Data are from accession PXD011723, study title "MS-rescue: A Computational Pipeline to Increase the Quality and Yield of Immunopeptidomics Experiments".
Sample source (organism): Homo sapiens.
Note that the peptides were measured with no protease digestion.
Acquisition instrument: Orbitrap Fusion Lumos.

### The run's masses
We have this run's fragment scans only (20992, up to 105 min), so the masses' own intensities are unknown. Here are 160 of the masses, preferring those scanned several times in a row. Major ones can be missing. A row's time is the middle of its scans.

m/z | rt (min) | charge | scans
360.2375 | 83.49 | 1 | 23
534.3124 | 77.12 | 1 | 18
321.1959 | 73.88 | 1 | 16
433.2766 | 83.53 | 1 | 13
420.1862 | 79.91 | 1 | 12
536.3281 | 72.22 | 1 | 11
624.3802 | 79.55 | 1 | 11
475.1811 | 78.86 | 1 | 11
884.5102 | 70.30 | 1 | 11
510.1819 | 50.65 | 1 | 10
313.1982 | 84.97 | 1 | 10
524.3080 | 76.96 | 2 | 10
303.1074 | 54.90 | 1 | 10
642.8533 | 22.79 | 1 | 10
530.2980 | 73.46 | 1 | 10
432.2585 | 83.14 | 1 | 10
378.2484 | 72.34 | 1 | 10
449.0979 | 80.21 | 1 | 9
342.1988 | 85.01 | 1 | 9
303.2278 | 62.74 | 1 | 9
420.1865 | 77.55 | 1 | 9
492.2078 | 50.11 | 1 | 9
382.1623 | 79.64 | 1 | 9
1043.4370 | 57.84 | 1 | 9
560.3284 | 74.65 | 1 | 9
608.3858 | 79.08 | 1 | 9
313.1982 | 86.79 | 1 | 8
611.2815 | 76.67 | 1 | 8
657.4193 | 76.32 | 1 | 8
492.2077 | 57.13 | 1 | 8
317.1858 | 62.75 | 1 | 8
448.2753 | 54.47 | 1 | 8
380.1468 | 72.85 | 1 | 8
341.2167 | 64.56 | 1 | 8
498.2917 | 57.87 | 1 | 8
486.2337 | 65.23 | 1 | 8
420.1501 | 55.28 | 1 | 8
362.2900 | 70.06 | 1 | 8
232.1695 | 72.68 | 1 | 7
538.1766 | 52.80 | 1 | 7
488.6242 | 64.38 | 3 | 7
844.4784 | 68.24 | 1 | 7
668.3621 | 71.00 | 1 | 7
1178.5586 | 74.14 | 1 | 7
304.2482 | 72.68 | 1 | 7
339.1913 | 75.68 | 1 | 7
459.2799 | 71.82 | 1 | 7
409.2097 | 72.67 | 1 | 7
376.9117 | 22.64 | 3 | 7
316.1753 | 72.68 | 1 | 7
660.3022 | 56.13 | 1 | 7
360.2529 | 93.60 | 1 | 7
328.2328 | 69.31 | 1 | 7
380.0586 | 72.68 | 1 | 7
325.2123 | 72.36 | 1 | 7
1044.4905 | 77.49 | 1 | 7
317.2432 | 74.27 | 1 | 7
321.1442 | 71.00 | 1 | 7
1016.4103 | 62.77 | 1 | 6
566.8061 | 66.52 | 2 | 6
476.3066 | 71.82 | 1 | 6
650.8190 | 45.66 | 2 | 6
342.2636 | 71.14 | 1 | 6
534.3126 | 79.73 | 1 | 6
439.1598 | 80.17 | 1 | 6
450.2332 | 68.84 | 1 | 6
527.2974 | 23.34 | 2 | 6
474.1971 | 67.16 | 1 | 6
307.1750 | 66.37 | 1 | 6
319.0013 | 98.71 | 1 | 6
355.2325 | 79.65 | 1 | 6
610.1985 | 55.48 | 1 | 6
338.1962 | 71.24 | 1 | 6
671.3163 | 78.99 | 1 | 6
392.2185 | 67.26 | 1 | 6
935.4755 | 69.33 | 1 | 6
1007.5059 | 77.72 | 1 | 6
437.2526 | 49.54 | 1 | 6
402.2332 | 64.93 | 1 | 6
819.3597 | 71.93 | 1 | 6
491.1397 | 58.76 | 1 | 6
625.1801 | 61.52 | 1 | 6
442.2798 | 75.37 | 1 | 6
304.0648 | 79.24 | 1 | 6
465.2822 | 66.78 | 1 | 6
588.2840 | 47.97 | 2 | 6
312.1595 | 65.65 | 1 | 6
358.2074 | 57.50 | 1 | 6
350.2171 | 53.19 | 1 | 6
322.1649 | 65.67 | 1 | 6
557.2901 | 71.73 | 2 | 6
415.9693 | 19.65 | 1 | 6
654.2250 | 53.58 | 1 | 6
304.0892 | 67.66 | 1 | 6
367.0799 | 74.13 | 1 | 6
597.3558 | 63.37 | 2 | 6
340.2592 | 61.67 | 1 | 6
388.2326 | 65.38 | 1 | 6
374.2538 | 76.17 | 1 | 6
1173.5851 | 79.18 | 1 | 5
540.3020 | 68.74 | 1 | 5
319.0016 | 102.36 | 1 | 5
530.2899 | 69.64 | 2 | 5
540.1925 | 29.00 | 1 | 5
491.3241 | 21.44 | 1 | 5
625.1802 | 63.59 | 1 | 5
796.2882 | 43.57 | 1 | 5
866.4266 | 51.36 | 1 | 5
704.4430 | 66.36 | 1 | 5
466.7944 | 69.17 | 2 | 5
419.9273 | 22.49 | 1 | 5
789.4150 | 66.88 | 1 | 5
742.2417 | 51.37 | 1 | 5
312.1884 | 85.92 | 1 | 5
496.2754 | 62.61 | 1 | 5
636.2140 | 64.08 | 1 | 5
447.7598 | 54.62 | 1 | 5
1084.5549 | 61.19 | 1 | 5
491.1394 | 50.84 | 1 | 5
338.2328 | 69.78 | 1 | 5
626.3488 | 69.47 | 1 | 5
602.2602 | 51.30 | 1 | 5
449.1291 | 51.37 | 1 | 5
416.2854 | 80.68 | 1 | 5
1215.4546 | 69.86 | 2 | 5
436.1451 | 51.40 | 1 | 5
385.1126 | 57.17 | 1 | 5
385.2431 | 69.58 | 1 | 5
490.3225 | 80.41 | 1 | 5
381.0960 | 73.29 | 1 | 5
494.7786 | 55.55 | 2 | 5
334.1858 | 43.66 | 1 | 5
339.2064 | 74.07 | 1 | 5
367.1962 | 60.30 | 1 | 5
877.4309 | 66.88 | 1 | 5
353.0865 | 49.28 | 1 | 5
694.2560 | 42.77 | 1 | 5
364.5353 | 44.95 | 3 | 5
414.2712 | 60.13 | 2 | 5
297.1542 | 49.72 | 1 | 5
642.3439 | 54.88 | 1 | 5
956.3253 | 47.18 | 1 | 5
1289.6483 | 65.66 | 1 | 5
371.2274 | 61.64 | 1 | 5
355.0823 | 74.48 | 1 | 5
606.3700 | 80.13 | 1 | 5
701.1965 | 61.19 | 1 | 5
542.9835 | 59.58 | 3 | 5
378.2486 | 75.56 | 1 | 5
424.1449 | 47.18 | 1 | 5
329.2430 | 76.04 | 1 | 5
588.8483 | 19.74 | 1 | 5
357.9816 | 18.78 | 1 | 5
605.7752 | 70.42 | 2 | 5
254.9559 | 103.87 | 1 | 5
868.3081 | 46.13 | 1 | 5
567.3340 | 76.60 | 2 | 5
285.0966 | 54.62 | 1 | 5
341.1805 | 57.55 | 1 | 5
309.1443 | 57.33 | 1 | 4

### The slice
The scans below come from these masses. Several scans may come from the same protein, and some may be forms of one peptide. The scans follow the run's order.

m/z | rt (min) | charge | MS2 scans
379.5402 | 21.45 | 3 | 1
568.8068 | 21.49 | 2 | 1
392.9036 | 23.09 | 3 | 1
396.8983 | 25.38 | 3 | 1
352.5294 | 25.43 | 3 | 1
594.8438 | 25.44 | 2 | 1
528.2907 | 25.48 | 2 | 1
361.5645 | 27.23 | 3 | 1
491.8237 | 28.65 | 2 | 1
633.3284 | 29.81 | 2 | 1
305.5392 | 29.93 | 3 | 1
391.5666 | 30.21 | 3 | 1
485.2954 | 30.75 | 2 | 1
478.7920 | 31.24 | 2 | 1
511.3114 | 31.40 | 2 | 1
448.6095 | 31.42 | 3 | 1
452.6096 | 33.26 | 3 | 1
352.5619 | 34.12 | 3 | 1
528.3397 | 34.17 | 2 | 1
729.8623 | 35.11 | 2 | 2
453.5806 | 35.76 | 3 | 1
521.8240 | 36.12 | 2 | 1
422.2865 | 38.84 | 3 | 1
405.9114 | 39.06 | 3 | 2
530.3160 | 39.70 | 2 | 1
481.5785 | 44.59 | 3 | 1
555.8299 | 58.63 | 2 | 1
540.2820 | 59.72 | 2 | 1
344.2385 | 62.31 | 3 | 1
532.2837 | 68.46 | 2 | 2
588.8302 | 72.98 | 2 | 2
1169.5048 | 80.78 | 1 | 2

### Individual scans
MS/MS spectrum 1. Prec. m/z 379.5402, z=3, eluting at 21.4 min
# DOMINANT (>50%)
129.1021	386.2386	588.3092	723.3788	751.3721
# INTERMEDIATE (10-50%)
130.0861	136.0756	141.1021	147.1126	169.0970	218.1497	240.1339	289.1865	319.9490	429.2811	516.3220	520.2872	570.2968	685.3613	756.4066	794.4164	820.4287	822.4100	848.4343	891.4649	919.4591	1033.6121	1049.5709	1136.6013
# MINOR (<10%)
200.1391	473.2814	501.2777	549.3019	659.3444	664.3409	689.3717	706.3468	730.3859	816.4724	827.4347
Top candidate: STRKDYPAAK (almost certain)
Protein: Myc proto-oncogene protein (MYC, P01106)
Fragment matches: 129.1021 -> y1-H2O, 130.0861 -> y1-NH3, 136.0756 -> imm Y, 141.1021 -> int PA-CO, 147.1126 -> y1, 169.0970 -> int PA, 200.1391 -> y2-H2O, 218.1497 -> y2, 240.1339 -> int PAA, 289.1865 -> y3, 386.2386 -> y4, 473.2814 -> b4, 501.2777 -> int TRKD, 549.3019 -> y5, 570.2968 -> b5-H2O, 588.3092 -> b5, 723.3788 -> a6, 751.3721 -> b6, 891.4649 -> a8, 919.4591 -> b8, 1049.5709 -> y9, 1136.6013 -> prec

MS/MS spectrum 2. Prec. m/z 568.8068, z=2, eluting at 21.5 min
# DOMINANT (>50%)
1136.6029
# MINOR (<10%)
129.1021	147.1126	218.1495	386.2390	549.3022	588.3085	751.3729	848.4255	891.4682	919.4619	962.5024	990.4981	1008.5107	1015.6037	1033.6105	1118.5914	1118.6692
Same neutral mass as scan 1, at another charge and at about the same time. Recurring here: scan 1's b5, b6, b8, y1, y2, y4 and y5.
Top candidate: STRKDYPAAK (almost certain)
Protein: Myc proto-oncogene protein (MYC, P01106)
Fragment matches: 129.1021 -> y1-H2O, 147.1126 -> y1, 218.1495 -> y2, 386.2390 -> y4, 549.3022 -> y5, 588.3085 -> b5, 751.3729 -> b6, 848.4255 -> b7, 891.4682 -> a8, 919.4619 -> b8, 962.5024 -> a9, 990.4981 -> b9, 1136.6029 -> prec

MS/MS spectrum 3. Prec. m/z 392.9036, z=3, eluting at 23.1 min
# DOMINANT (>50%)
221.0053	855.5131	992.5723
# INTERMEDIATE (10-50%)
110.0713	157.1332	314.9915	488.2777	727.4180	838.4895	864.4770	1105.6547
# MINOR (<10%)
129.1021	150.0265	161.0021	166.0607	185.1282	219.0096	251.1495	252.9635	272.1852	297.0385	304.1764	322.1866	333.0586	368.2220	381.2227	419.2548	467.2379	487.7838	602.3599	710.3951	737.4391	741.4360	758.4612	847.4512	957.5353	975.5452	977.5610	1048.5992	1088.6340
Top candidate: ALHPRGIREK (almost certain)
Protein: Bromodomain adjacent to zinc finger domain protein 2A (BAZ2A, Q9UIF9)
Fragment matches: 110.0713 -> imm H, 129.1021 -> y1-H2O, 157.1332 -> a2, 185.1282 -> b2, 251.1495 -> int LH, 304.1764 -> b3-H2O, 322.1866 -> b3, 419.2548 -> y7-H2O²⁺, 487.7838 -> y8-H2O²⁺, 488.2777 -> y8-NH3²⁺, 602.3599 -> y5, 741.4360 -> y6-NH3, 758.4612 -> y6, 838.4895 -> y7-NH3, 855.5131 -> y7, 975.5452 -> y8-NH3, 992.5723 -> y8, 1088.6340 -> y9-NH3, 1105.6547 -> y9

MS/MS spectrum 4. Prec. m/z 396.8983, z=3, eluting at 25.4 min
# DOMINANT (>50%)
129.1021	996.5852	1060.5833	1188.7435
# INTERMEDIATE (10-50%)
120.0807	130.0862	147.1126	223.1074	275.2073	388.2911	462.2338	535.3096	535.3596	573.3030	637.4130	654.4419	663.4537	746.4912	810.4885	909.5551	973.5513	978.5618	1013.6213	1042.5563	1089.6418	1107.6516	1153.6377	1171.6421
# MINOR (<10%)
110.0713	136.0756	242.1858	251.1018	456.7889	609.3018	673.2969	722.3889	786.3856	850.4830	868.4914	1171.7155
Top candidate: KSYM(+15.99)KFLKK (almost certain)
Protein: Pericentriolar material 1 protein (PCM1, Q15154)
Fragment matches: 120.0807 -> imm F, 129.1021 -> y1-H2O, 130.0862 -> y1-NH3, 136.0756 -> imm Y, 147.1126 -> y1, 275.2073 -> y2, 388.2911 -> y3, 462.2338 -> b4-CH4SO, 535.3596 -> y4, 663.4537 -> y5, 746.4912 -> y6-CH4SO, 810.4885 -> y6, 850.4830 -> b7-CH4SO, 909.5551 -> y7-CH4SO, 973.5513 -> y7, 996.5852 -> y8-CH4SO, 1060.5833 -> y8

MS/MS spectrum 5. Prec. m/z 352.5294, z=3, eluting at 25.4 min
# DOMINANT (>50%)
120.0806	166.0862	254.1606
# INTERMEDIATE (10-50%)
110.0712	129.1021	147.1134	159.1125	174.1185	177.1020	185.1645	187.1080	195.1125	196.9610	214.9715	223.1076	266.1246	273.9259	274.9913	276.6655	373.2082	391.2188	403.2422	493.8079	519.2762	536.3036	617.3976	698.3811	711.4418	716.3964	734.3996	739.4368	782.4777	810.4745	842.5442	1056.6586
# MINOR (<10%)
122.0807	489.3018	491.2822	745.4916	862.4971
Top candidate: RPHQKSVGF (almost certain)
Protein: Ubiquitin carboxyl-terminal hydrolase 7 (USP7, Q93009)
Fragment matches: 110.0712 -> imm H, 120.0806 -> imm F, 166.0862 -> y1, 187.1080 -> b3-H2O²⁺, 223.1076 -> y2, 254.1606 -> b2, 266.1246 -> int HQ, 373.2082 -> b3-H2O, 391.2188 -> b3, 491.2822 -> a4, 519.2762 -> b4, 716.3964 -> b6-H2O, 734.3996 -> b6

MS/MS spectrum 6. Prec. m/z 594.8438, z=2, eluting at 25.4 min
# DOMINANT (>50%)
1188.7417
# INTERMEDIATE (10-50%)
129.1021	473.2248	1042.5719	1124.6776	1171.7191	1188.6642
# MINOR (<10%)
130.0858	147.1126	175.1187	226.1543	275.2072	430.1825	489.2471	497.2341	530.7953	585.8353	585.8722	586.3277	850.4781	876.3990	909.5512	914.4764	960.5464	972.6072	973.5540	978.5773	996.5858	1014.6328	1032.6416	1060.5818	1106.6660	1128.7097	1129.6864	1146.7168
The same neutral mass as scan 4, in a different charge state and at about the same time. Shared peaks include scan 4's y1, y2, y7 and y8.
Top candidate: KSYM(+15.99)KFLKK (highly likely)
Protein: Pericentriolar material 1 protein (PCM1, Q15154)
Fragment matches: 129.1021 -> y1-H2O, 130.0858 -> y1-NH3, 147.1126 -> y1, 275.2072 -> y2, 530.7953 -> y8²⁺, 585.8353 -> prec-H2O²⁺, 586.3277 -> prec-NH3²⁺, 850.4781 -> b7-CH4SO, 909.5512 -> y7-CH4SO, 914.4764 -> b7, 973.5540 -> y7, 978.5773 -> b8-CH4SO, 996.5858 -> y8-CH4SO, 1042.5719 -> b8, 1060.5818 -> y8

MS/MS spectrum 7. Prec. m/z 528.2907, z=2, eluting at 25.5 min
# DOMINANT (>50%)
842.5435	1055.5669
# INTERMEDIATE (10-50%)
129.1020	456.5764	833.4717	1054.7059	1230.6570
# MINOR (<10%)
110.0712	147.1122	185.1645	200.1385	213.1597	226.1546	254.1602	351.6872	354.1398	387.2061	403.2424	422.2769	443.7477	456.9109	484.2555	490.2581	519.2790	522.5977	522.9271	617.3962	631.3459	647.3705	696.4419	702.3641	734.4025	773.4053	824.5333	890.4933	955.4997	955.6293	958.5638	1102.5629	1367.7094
Same neutral mass as scan 5, in a different charge state and at about the same time. Shared peaks include that scan's b2, b4 and b6.
Top candidate: RPHQKSVGF (highly likely)
Protein: Ubiquitin carboxyl-terminal hydrolase 7 (USP7, Q93009)
Fragment matches: 110.0712 -> imm H, 254.1602 -> b2, 519.2790 -> b4, 647.3705 -> b5, 734.4025 -> b6, 833.4717 -> b7, 890.4933 -> b8, 1055.5669 -> prec

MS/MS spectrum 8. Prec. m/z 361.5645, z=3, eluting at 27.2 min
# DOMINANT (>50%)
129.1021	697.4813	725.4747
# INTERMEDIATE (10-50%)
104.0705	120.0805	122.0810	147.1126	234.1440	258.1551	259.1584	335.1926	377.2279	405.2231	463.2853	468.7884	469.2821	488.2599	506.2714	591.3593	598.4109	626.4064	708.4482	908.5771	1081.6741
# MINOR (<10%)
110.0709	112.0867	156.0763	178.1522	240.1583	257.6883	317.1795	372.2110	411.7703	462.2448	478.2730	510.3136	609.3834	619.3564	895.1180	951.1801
Top candidate: RTRLVVPNK (almost certain)
Protein: Protein FAM219A (FAM219A, Q8IW50)
Fragment matches: 112.0867 -> imm R-NH3, 129.1021 -> y1-H2O, 147.1126 -> y1, 258.1551 -> b2, 411.7703 -> b7²⁺, 468.7884 -> b8²⁺, 510.3136 -> b4-NH3, 598.4109 -> a5, 609.3834 -> b5-NH3, 626.4064 -> b5, 697.4813 -> a6, 708.4482 -> b6-NH3, 725.4747 -> b6

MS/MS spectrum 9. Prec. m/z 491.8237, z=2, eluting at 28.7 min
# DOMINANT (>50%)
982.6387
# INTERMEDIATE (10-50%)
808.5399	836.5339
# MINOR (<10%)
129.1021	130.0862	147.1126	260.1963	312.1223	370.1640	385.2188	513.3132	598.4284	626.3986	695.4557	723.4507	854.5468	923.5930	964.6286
Top candidate: RIDKPILK (almost certain)
Protein: Large ribosomal subunit protein uL2 (RPL8, P62917)
Fragment matches: 129.1021 -> y1-H2O, 130.0862 -> y1-NH3, 147.1126 -> y1, 260.1963 -> y2, 385.2188 -> b3, 513.3132 -> b4, 598.4284 -> y5, 695.4557 -> a6, 723.4507 -> b6, 808.5399 -> a7, 836.5339 -> b7, 982.6387 -> prec

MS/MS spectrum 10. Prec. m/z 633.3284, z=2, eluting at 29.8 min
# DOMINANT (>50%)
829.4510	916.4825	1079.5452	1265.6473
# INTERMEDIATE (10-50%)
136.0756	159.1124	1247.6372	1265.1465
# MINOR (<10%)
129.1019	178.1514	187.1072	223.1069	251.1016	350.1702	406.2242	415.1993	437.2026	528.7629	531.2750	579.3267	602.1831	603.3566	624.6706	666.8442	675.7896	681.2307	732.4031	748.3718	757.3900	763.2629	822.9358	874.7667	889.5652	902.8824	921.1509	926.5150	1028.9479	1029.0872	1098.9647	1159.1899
Top candidate: SVYSPESNVRK (almost certain)
Protein: Inositol hexakisphosphate and diphosphoinositol-pentakisphosphate kinase 2 (PPIP5K2, O43314)
Fragment matches: 129.1019 -> y1-H2O, 136.0756 -> imm Y, 159.1124 -> a2, 187.1072 -> b2, 223.1069 -> int YS-CO, 251.1016 -> int YS, 350.1702 -> b3, 406.2242 -> y7-H2O²⁺, 437.2026 -> b4, 531.2750 -> y9-H2O²⁺, 603.3566 -> y5, 732.4031 -> y6, 829.4510 -> y7, 916.4825 -> y8, 1079.5452 -> y9, 1265.6473 -> prec

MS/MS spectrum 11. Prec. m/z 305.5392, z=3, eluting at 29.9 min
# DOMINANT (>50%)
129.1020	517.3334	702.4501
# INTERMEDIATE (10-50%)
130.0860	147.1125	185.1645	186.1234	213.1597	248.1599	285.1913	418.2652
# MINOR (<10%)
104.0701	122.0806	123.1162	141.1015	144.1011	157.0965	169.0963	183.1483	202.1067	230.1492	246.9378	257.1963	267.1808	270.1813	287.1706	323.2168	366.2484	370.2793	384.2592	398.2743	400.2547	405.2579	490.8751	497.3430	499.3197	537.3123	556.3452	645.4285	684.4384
Top candidate: IVGKVIGTK (almost certain)
Protein: Small ribosomal subunit protein uS17m (MRPS17, Q9Y2R5)
Fragment matches: 129.1020 -> y1-H2O, 130.0860 -> y1-NH3, 147.1125 -> y1, 157.0965 -> int VG, 185.1645 -> a2, 186.1234 -> int GK, 213.1597 -> b2, 230.1492 -> y2-H2O, 248.1599 -> y2, 270.1813 -> b3, 285.1913 -> int VGK, 287.1706 -> y3-H2O, 323.2168 -> y6²⁺, 370.2793 -> a4, 384.2592 -> int VGKV, 398.2743 -> b4, 400.2547 -> y4-H2O, 418.2652 -> y4, 497.3430 -> b5, 499.3197 -> y5-H2O, 517.3334 -> y5, 645.4285 -> y6, 684.4384 -> y7-H2O, 702.4501 -> y7

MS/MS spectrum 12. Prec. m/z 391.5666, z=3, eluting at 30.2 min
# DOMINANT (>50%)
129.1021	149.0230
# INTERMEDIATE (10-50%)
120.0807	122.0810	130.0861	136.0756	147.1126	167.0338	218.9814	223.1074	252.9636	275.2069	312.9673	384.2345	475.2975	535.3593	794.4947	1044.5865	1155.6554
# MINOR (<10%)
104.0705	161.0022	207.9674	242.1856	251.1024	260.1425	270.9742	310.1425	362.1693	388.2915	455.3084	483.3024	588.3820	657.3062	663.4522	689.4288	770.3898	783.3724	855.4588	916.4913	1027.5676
Compared with scan 6, the neutral mass is about 16.00 Da lighter. Recurring here: that scan's y1 and y2. Moved by the same mass: scan 6's y8 to 1044.5865.
Top candidate: KSYMKFLKK (almost certain)
Protein: Pericentriolar material 1 protein (PCM1, Q15154)
Fragment matches: 120.0807 -> imm F, 129.1021 -> y1-H2O, 130.0861 -> y1-NH3, 136.0756 -> imm Y, 147.1126 -> y1, 275.2069 -> y2, 362.1693 -> b3-NH3, 388.2915 -> y3, 535.3593 -> y4, 663.4522 -> y5, 794.4947 -> y6, 1027.5676 -> y8-NH3, 1044.5865 -> y8

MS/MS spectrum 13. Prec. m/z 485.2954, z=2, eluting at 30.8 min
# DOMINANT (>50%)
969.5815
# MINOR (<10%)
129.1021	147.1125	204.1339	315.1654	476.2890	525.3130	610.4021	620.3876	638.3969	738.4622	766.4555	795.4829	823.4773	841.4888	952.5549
Top candidate: RLGPTLQGK (almost certain)
Protein: Glycogen debranching enzyme (AGL, P35573)
Fragment matches: 129.1021 -> y1-H2O, 147.1125 -> y1, 204.1339 -> y2, 315.1654 -> y3-NH3, 476.2890 -> prec-H2O²⁺, 525.3130 -> b5, 610.4021 -> a6, 620.3876 -> b6-H2O, 638.3969 -> b6, 738.4622 -> a7, 766.4555 -> b7, 795.4829 -> a8, 823.4773 -> b8, 969.5815 -> prec

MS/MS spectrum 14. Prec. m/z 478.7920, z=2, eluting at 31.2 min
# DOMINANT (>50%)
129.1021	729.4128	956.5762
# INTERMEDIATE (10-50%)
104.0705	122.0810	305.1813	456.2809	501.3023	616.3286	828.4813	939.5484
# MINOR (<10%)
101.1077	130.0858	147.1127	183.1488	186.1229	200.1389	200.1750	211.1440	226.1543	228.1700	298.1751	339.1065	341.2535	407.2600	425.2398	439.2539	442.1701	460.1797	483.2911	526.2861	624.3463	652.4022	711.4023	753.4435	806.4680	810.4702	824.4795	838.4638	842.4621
Top candidate: KVIDPVTGK (almost certain)
Protein: Small ribosomal subunit protein uS17m (MRPS17, Q9Y2R5)
Fragment matches: 101.1077 -> a1, 129.1021 -> y1-H2O, 130.0858 -> y1-NH3, 147.1127 -> y1, 186.1229 -> y2-H2O, 200.1750 -> a2, 211.1440 -> b2-NH3, 228.1700 -> b2, 298.1751 -> int PVT, 305.1813 -> y3, 341.2535 -> b3, 425.2398 -> int VIDP, 439.2539 -> b4-NH3, 456.2809 -> b4, 483.2911 -> y5-H2O, 501.3023 -> y5, 616.3286 -> y6, 652.4022 -> b6, 711.4023 -> y7-H2O, 729.4128 -> y7, 753.4435 -> b7, 810.4702 -> b8, 828.4813 -> y8, 956.5762 -> prec

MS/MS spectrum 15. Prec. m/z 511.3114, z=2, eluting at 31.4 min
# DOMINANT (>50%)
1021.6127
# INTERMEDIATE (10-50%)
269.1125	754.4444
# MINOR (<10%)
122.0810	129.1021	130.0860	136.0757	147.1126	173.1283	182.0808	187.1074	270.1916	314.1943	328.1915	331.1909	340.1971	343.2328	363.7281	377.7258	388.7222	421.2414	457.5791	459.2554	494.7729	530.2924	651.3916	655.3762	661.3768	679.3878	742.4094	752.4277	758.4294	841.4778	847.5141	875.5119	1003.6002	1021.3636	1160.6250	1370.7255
Top candidate: RIPGPGTPVK (almost certain)
Protein: Signaling threshold-regulating transmembrane adapter 1 (SIT1, Q9Y3P8)
Fragment matches: 129.1021 -> y1-H2O, 130.0860 -> y1-NH3, 147.1126 -> y1, 270.1916 -> b2, 328.1915 -> y7²⁺, 331.1909 -> b7-H2O²⁺, 340.1971 -> b7²⁺, 343.2328 -> y3, 388.7222 -> b8²⁺, 651.3916 -> a7, 655.3762 -> y7, 661.3768 -> b7-H2O, 679.3878 -> b7, 752.4277 -> y8, 758.4294 -> b8-H2O, 847.5141 -> a9, 875.5119 -> b9, 1021.6127 -> prec

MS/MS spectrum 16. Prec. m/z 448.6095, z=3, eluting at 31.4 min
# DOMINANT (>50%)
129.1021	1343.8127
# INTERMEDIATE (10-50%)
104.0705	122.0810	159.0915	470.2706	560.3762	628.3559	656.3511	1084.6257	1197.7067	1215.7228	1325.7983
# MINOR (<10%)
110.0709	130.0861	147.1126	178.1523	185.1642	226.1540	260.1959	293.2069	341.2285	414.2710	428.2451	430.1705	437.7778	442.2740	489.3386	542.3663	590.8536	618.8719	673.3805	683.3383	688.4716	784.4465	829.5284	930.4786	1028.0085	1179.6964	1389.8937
Top candidate: RLAEWKATKLK (almost certain)
Protein: Phosducin-like protein 3 (PDCL3, Q9H2J4)
Fragment matches: 129.1021 -> y1-H2O, 130.0861 -> y1-NH3, 147.1126 -> y1, 159.0915 -> imm W, 260.1959 -> y2, 341.2285 -> b3, 414.2710 -> int ATKL, 428.2451 -> b7²⁺, 437.7778 -> y7²⁺, 442.2740 -> a4, 470.2706 -> b4, 489.3386 -> y4, 542.3663 -> y5-H2O, 560.3762 -> y5, 628.3559 -> a5, 656.3511 -> b5, 688.4716 -> y6, 784.4465 -> b6, 1084.6257 -> b9, 1179.6964 -> b10-H2O, 1197.7067 -> b10, 1343.8127 -> prec

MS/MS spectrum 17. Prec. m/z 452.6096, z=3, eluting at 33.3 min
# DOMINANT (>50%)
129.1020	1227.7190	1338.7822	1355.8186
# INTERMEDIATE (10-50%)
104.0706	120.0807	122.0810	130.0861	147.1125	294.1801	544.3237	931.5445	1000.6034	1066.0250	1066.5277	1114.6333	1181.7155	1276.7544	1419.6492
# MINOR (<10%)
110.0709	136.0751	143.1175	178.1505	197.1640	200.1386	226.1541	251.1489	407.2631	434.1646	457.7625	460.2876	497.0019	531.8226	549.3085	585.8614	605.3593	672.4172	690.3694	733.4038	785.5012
Top candidate: KINSQLKHIFK (almost certain)
Protein: Kinesin-like protein KIF11 (KIF11, P52732)
Fragment matches: 110.0709 -> imm H, 120.0807 -> imm F, 129.1020 -> y1-H2O, 130.0861 -> y1-NH3, 147.1125 -> y1, 294.1801 -> y2, 407.2631 -> y3, 531.8226 -> b9²⁺, 544.3237 -> y4, 549.3085 -> y9-NH3²⁺, 605.3593 -> b10²⁺, 672.4172 -> y5, 785.5012 -> y6, 931.5445 -> b8-H2O, 1114.6333 -> y9, 1227.7190 -> y10, 1355.8186 -> prec

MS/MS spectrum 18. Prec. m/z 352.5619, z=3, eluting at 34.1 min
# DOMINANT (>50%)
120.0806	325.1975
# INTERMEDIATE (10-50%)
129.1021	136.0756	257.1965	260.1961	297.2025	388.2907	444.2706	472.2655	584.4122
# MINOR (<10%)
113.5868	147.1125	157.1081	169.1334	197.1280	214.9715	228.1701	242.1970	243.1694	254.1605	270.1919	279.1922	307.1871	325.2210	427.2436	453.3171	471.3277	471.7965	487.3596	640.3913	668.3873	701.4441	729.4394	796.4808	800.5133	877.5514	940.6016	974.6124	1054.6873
Top candidate: RPAFPVKKL (almost certain)
Protein: Chromatin assembly factor 1 subunit A (CHAF1A, Q13111)
Fragment matches: 120.0806 -> imm F, 169.1334 -> int PV-CO, 197.1280 -> int PV, 228.1701 -> int VK, 243.1694 -> y2-NH3, 254.1605 -> b2, 257.1965 -> int KK, 260.1961 -> y2, 297.2025 -> a3, 307.1871 -> b3-H2O, 325.1975 -> b3, 325.2210 -> int PVK, 388.2907 -> y3, 444.2706 -> a4, 453.3171 -> int PVKK, 472.2655 -> b4, 487.3596 -> y4, 584.4122 -> y5, 640.3913 -> a6, 668.3873 -> b6, 796.4808 -> b7

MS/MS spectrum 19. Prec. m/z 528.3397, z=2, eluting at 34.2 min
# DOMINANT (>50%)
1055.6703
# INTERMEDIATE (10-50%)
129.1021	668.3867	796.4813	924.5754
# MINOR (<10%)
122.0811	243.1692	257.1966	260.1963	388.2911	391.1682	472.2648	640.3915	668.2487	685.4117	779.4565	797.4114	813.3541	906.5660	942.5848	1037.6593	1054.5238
The same neutral mass as scan 18, at another charge and at about the same time. Recurring here: scan 18's b4, b6, b7, y2 and y3.
Top candidate: RPAFPVKKL (almost certain)
Protein: Chromatin assembly factor 1 subunit A (CHAF1A, Q13111)
Fragment matches: 243.1692 -> y2-NH3, 260.1963 -> y2, 388.2911 -> y3, 472.2648 -> b4, 640.3915 -> a6, 668.3867 -> b6, 779.4565 -> b7-NH3, 796.4813 -> b7, 906.5660 -> b8-H2O, 924.5754 -> b8, 1055.6703 -> prec

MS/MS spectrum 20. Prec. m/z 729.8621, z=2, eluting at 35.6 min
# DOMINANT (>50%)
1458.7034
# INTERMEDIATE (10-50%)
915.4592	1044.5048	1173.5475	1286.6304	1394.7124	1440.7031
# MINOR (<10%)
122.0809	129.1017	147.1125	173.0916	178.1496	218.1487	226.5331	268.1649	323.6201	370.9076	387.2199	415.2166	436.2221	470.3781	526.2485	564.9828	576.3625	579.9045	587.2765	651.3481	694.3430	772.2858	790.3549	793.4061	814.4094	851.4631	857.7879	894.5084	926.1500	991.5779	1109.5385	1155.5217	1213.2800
Top candidate: ATIEETYSKAM(+15.99)AK (almost certain)
Protein: F-BAR domain only protein 1 (FCHO1, O14526)
Fragment matches: 129.1017 -> y1-H2O, 147.1125 -> y1, 173.0916 -> b2, 218.1487 -> y2, 268.1649 -> b3-H2O, 415.2166 -> b4, 436.2221 -> y4, 526.2485 -> b5-H2O, 587.2765 -> y10²⁺, 651.3481 -> y6, 694.3430 -> y12²⁺, 790.3549 -> b7-H2O, 814.4094 -> y7, 851.4631 -> y8-CH4SO, 915.4592 -> y8, 1044.5048 -> y9, 1109.5385 -> y10-CH4SO, 1155.5217 -> y10-H2O, 1173.5475 -> y10, 1286.6304 -> y11, 1458.7034 -> prec

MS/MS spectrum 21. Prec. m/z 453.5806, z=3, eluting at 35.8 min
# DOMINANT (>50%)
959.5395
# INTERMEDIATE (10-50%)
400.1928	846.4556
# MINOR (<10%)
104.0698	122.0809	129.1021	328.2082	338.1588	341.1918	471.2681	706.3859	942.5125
Top candidate: RQDPRSPSRFL (about even)
Protein: Protein mono-ADP-ribosyltransferase PARP14 (PARP14, Q460N5), if the peptide is right
Fragment matches: 341.1918 -> int PRS, 400.1928 -> b3, 471.2681 -> y8-H2O²⁺, 706.3859 -> y6, 942.5125 -> y8-NH3, 959.5395 -> y8

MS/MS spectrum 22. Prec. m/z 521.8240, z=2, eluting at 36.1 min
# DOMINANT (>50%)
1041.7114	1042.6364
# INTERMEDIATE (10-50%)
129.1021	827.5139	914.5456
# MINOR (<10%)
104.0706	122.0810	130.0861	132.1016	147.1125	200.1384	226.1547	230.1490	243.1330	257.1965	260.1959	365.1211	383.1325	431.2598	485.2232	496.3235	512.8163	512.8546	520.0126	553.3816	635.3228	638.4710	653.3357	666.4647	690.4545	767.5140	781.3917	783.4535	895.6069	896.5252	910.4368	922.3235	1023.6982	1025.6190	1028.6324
Top candidate: KSHFIVALK (almost certain)
Protein: Aurora kinase B (AURKB, Q96GD4)
Fragment matches: 129.1021 -> y1-H2O, 130.0861 -> y1-NH3, 147.1125 -> y1, 260.1959 -> y2, 512.8163 -> prec-H2O²⁺, 690.4545 -> y6, 783.4535 -> b7, 827.5139 -> y7, 914.5456 -> y8, 1042.6364 -> prec

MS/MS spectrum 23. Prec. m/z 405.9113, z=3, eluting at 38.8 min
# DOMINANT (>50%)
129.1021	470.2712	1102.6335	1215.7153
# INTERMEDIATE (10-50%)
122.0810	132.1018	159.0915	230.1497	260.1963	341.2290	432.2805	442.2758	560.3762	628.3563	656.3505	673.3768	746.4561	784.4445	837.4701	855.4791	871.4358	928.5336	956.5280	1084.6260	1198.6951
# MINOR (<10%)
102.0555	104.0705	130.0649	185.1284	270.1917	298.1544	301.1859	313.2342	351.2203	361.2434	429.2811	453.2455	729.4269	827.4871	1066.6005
Against scan 16, this peptide measures about 128.09 Da lighter. The peaks in common include scan 16's b3, b4, b5, b6 and b9. Moved by the same mass: scan 16's y2 to 132.1018 (y1 here), y4 to 361.2434 (y3 here), y5 to 432.2805 (y4 here), y6 to 560.3762 (y5 here).
Top candidate: RLAEWKATKL (almost certain)
Protein: Phosducin-like protein 3 (PDCL3, Q9H2J4)
Fragment matches: 102.0555 -> imm E, 132.1018 -> y1, 159.0915 -> imm W, 185.1284 -> int LA, 230.1497 -> int TK, 260.1963 -> y2, 270.1917 -> b2, 301.1859 -> int KAT, 313.2342 -> a3, 341.2290 -> b3, 361.2434 -> y3, 429.2811 -> int KATK, 432.2805 -> y4, 442.2758 -> a4, 453.2455 -> b4-NH3, 470.2712 -> b4, 560.3762 -> y5, 628.3563 -> a5, 656.3505 -> b5, 729.4269 -> y6-NH3, 746.4561 -> y6, 784.4445 -> b6, 827.4871 -> a7, 837.4701 -> b7-H2O, 855.4791 -> b7, 928.5336 -> a8, 956.5280 -> b8, 1084.6260 -> b9, 1215.7153 -> prec

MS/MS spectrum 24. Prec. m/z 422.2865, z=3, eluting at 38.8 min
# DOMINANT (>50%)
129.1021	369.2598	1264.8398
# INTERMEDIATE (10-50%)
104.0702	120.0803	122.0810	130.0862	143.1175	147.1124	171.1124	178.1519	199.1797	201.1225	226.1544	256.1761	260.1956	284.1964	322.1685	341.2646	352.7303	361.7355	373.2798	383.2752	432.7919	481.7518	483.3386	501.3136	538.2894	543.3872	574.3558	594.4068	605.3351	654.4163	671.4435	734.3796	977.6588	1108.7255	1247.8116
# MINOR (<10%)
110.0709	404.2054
Top candidate: RVLPKQGILLK (almost certain)
Protein: Vezatin (VEZT, Q9HBM0)
Fragment matches: 120.0803 -> b2-NH3²⁺, 129.1021 -> y1-H2O, 130.0862 -> y1-NH3, 143.1175 -> int GI-CO, 147.1124 -> y1, 171.1124 -> int GI, 226.1544 -> int PK, 256.1761 -> b2, 260.1956 -> y2, 284.1964 -> int GIL, 341.2646 -> a3, 352.7303 -> b6-H2O²⁺, 361.7355 -> b6²⁺, 369.2598 -> b3, 373.2798 -> y3, 543.3872 -> y5, 594.4068 -> b5, 654.4163 -> y6-NH3, 671.4435 -> y6, 1264.8398 -> prec

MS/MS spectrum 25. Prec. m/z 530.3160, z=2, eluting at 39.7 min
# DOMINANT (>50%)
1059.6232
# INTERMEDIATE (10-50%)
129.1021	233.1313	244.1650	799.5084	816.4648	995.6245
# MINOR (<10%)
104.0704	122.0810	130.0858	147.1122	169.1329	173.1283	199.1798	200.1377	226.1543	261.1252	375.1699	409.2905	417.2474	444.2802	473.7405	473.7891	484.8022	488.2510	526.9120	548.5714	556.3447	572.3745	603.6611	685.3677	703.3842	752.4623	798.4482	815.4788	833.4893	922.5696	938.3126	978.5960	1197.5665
Top candidate: M(+15.99)INIKSIPK (almost certain)
Protein: NADH dehydrogenase [ubiquinone] 1 alpha subcomplex assembly factor 4 (NDUFAF4, Q9P032)
Fragment matches: 129.1021 -> y1-H2O, 130.0858 -> y1-NH3, 147.1122 -> y1, 226.1543 -> y2-H2O, 233.1313 -> a2, 244.1650 -> y2, 261.1252 -> b2, 375.1699 -> b3, 444.2802 -> y4, 488.2510 -> b4, 572.3745 -> y5, 685.3677 -> b6-H2O, 703.3842 -> b6, 752.4623 -> b7-CH4SO, 798.4482 -> b7-H2O, 799.5084 -> y7, 816.4648 -> b7, 1059.6232 -> prec

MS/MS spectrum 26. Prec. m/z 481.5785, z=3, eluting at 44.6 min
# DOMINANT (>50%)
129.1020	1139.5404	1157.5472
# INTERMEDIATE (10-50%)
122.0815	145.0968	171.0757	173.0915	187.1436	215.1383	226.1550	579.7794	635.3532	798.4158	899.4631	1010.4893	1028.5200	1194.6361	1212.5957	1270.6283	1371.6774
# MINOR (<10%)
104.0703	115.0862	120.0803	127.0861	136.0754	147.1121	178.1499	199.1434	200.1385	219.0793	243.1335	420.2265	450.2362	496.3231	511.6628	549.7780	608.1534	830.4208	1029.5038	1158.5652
Relative to scan 20, this peptide measures about 16.00 Da lighter. Shared peaks include scan 20's b2 and y1. Shifted by that mass: that scan's y4 to 420.2265, y6 to 635.3532, y7 to 798.4158, y8 to 899.4631, y10 to 1157.5472.
Top candidate: ATIEETYSKAMAK (almost certain)
Protein: F-BAR domain only protein 1 (FCHO1, O14526)
Fragment matches: 129.1020 -> y1-H2O, 136.0754 -> imm Y, 145.0968 -> a2, 147.1121 -> y1, 173.0915 -> b2, 187.1436 -> int TI-CO, 200.1385 -> y2-H2O, 215.1383 -> int TI, 243.1335 -> int IE, 420.2265 -> y4, 450.2362 -> y8²⁺, 635.3532 -> y6, 798.4158 -> y7, 899.4631 -> y8, 1010.4893 -> y9-H2O, 1139.5404 -> y10-H2O, 1157.5472 -> y10, 1270.6283 -> y11, 1371.6774 -> y12

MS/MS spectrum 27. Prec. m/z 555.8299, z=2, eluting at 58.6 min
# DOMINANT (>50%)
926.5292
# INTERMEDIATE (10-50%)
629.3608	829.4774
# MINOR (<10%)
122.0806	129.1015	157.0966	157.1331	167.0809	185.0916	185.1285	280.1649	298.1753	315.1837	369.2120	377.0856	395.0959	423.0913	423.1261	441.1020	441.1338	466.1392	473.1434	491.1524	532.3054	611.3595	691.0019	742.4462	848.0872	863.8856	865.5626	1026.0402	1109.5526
Top candidate: ALPSLPAGSGLK (highly likely)
Protein: Craniofacial development protein 1 (CFDP1, Q9UEE9)
Fragment matches: 129.1015 -> y1-H2O, 157.0966 -> int PS-CO, 157.1331 -> a2, 167.0809 -> int PS-H2O, 185.0916 -> int PS, 185.1285 -> b2, 280.1649 -> int LPS-H2O, 298.1753 -> int LPS, 315.1837 -> y7²⁺, 369.2120 -> b4, 532.3054 -> y6, 629.3608 -> y7, 742.4462 -> y8, 829.4774 -> y9, 926.5292 -> y10

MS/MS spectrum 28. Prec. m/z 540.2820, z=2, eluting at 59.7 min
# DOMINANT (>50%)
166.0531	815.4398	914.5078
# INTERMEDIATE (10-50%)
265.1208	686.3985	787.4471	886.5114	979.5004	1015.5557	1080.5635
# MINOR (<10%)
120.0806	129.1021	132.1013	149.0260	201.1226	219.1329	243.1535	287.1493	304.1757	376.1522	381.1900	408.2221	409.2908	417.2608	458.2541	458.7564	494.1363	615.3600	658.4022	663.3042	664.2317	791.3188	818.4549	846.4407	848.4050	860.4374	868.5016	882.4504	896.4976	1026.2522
Top candidate: FRLPTAEVM(+15.99) (almost certain)
Protein: PDZ domain-containing protein GIPC1 (GIPC1, O14908)
Fragment matches: 120.0806 -> imm F, 166.0531 -> y1, 201.1226 -> y2-CH4SO, 265.1208 -> y2, 287.1493 -> b2-NH3, 304.1757 -> b2, 376.1522 -> y3-H2O, 408.2221 -> b7²⁺, 417.2608 -> b3, 615.3600 -> b5, 658.4022 -> a6, 663.3042 -> y6, 686.3985 -> b6, 787.4471 -> a7, 815.4398 -> b7, 886.5114 -> a8, 896.4976 -> b8-H2O, 914.5078 -> b8

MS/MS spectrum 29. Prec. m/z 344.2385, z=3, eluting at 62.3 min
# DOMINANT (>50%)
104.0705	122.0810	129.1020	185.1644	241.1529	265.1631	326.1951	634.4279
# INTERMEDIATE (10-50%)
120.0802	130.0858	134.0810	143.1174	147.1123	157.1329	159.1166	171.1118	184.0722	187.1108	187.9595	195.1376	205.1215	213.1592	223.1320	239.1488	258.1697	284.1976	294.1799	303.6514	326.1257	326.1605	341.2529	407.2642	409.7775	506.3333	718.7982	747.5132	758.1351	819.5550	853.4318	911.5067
Top candidate: IVALKVLFK (almost certain)
Protein: Aurora kinase B (AURKB, Q96GD4) (or a close relative)
Fragment matches: 120.0802 -> imm F, 129.1020 -> y1-H2O, 130.0858 -> y1-NH3, 147.1123 -> y1, 185.1644 -> a2, 213.1592 -> b2, 284.1976 -> b3, 294.1799 -> y2, 341.2529 -> int LKV, 407.2642 -> y3, 409.7775 -> y7²⁺, 506.3333 -> y4, 634.4279 -> y5, 747.5132 -> y6

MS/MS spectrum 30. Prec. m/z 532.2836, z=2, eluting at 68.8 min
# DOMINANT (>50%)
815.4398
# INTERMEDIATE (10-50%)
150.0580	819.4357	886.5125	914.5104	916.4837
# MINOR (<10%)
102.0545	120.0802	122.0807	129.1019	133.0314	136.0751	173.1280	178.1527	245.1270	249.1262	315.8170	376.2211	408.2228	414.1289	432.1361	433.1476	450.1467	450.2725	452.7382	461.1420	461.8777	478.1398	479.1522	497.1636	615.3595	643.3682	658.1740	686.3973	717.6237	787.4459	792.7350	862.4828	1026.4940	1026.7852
Compared with scan 28, this peptide measures about 16.00 Da lighter. The peaks in common include that scan's b5, b6, b7, b7²⁺ and b8. Moved by the same mass: that scan's y1 to 150.0580, y2 to 249.1262.
Top candidate: FRLPTAEVM (almost certain)
Protein: PDZ domain-containing protein GIPC1 (GIPC1, O14908)
Fragment matches: 102.0545 -> imm E, 120.0802 -> imm F, 150.0580 -> y1, 249.1262 -> y2, 408.2228 -> b7²⁺, 615.3595 -> b5, 686.3973 -> b6, 787.4459 -> a7, 815.4398 -> b7, 886.5125 -> a8, 914.5104 -> b8, 916.4837 -> y8

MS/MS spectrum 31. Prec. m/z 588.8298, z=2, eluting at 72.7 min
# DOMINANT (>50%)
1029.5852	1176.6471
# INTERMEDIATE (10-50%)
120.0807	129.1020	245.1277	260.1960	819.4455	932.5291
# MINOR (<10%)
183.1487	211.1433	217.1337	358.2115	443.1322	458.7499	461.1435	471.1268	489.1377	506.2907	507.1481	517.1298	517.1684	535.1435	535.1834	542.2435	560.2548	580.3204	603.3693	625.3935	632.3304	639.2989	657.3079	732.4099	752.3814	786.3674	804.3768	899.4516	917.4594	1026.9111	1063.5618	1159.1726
Top candidate: FPISEETIKL (almost certain)
Protein: Nucleolar RNA helicase 2 (DDX21, Q9NR30) (or a close relative)
Fragment matches: 120.0807 -> imm F, 183.1487 -> int PI-CO, 211.1433 -> int PI, 217.1337 -> a2, 245.1277 -> b2, 260.1960 -> y2, 358.2115 -> b3, 506.2907 -> y9-H2O²⁺, 580.3204 -> prec-NH3²⁺, 603.3693 -> y5, 657.3079 -> int PISEET, 732.4099 -> y6, 786.3674 -> b7-H2O, 804.3768 -> b7, 819.4455 -> y7, 899.4516 -> b8-H2O, 917.4594 -> b8, 932.5291 -> y8, 1029.5852 -> y9, 1176.6471 -> prec

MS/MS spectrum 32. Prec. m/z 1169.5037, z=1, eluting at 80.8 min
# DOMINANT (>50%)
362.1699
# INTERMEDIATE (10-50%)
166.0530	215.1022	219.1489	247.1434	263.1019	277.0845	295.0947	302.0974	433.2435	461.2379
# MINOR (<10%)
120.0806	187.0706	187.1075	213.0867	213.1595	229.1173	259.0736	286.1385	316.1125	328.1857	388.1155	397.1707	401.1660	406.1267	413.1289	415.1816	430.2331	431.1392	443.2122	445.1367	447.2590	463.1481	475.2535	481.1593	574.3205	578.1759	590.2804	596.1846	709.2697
Top candidate: VFDVLDGEEM(+15.99) (almost certain)
Protein: Cap-specific mRNA (nucleoside-2'-O-)-methyltransferase 1 (CMTR1, Q8N1G2)
Fragment matches: 120.0806 -> imm F, 166.0530 -> y1, 187.0706 -> int GE, 187.1075 -> int DV-CO, 213.1595 -> int VL, 215.1022 -> int DV, 219.1489 -> a2, 229.1173 -> int LD, 247.1434 -> b2, 263.1019 -> int FD, 277.0845 -> y2-H2O, 286.1385 -> int LDG, 295.0947 -> y2, 302.0974 -> int DGE, 316.1125 -> int GEE, 328.1857 -> int DVL, 362.1699 -> b3, 406.1267 -> y3-H2O, 415.1816 -> int LDGE, 431.1392 -> int DGEE, 433.2435 -> a4, 443.2122 -> int DVLD, 461.2379 -> b4, 463.1481 -> y4-H2O, 475.2535 -> int FDVL, 481.1593 -> y4, 574.3205 -> b5, 578.1759 -> y5-H2O, 596.1846 -> y5, 709.2697 -> y6

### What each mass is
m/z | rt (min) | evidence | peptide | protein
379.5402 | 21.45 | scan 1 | STRKDYPAAK | MYC
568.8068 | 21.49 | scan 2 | STRKDYPAAK | MYC
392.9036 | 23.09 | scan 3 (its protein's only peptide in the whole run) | ALHPRGIREK | BAZ2A (rests on one peptide)
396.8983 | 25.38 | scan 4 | KSYM(+15.99)KFLKK | PCM1
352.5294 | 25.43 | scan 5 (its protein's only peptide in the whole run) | RPHQKSVGF | USP7 (rests on one peptide)
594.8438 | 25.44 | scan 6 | KSYM(+15.99)KFLKK | PCM1
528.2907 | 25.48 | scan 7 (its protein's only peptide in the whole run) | RPHQKSVGF | USP7 (rests on one peptide)
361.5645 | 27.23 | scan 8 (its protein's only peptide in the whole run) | RTRLVVPNK | FAM219A (rests on one peptide)
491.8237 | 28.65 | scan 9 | RIDKPILK | RPL8
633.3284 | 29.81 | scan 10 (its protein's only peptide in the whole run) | SVYSPESNVRK | PPIP5K2 (rests on one peptide)
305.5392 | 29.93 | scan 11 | IVGKVIGTK | MRPS17
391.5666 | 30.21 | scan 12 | KSYMKFLKK | PCM1
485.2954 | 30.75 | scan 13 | RLGPTLQGK | AGL
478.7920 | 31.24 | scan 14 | KVIDPVTGK | MRPS17
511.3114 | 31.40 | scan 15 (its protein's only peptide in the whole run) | RIPGPGTPVK | SIT1 (rests on one peptide)
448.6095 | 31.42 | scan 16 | RLAEWKATKLK | PDCL3
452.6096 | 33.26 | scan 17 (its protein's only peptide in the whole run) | KINSQLKHIFK | KIF11 (rests on one peptide)
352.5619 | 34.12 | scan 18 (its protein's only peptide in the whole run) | RPAFPVKKL | CHAF1A (rests on one peptide)
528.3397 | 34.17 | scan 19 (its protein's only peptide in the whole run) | RPAFPVKKL | CHAF1A (rests on one peptide)
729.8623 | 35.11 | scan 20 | ATIEETYSKAM(+15.99)AK | FCHO1
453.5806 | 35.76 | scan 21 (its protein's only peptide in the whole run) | RQDPRSPSRFL (uncertain) | PARP14, if the peptide is right (rests on one peptide)
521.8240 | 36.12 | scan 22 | KSHFIVALK | AURKB
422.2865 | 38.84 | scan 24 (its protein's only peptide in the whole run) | RVLPKQGILLK | VEZT (rests on one peptide)
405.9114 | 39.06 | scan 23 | RLAEWKATKL | PDCL3
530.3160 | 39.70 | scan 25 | M(+15.99)INIKSIPK | NDUFAF4
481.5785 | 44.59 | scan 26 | ATIEETYSKAMAK | FCHO1
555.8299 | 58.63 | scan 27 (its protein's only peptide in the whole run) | ALPSLPAGSGLK | CFDP1 (rests on one peptide)
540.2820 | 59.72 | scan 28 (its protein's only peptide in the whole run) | FRLPTAEVM(+15.99) | GIPC1 (rests on one peptide)
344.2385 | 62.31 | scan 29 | IVALKVLFK | AURKB (or a close relative)
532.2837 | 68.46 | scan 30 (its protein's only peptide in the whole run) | FRLPTAEVM | GIPC1 (rests on one peptide)
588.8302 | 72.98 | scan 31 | FPISEETIKL | DDX21 (or a close relative)
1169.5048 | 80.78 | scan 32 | VFDVLDGEEM(+15.99) | CMTR1

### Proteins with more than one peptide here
- Scans 11 and 14: 2 peptides of Small ribosomal subunit protein uS17m (MRPS17, Q9Y2R5). These scans cover residues 13-21 and 90-98 of its 130 residues.
- Scans 16 and 23: 2 peptides of Phosducin-like protein 3 (PDCL3, Q9H2J4). These scans cover residues 78-88 of its 239 residues.
- Scans 22 and 29: 2 peptides of Aurora kinase B (AURKB, Q96GD4). These scans cover residues 98-110 of its 344 residues. 1 of the peptides could also come from a close relative.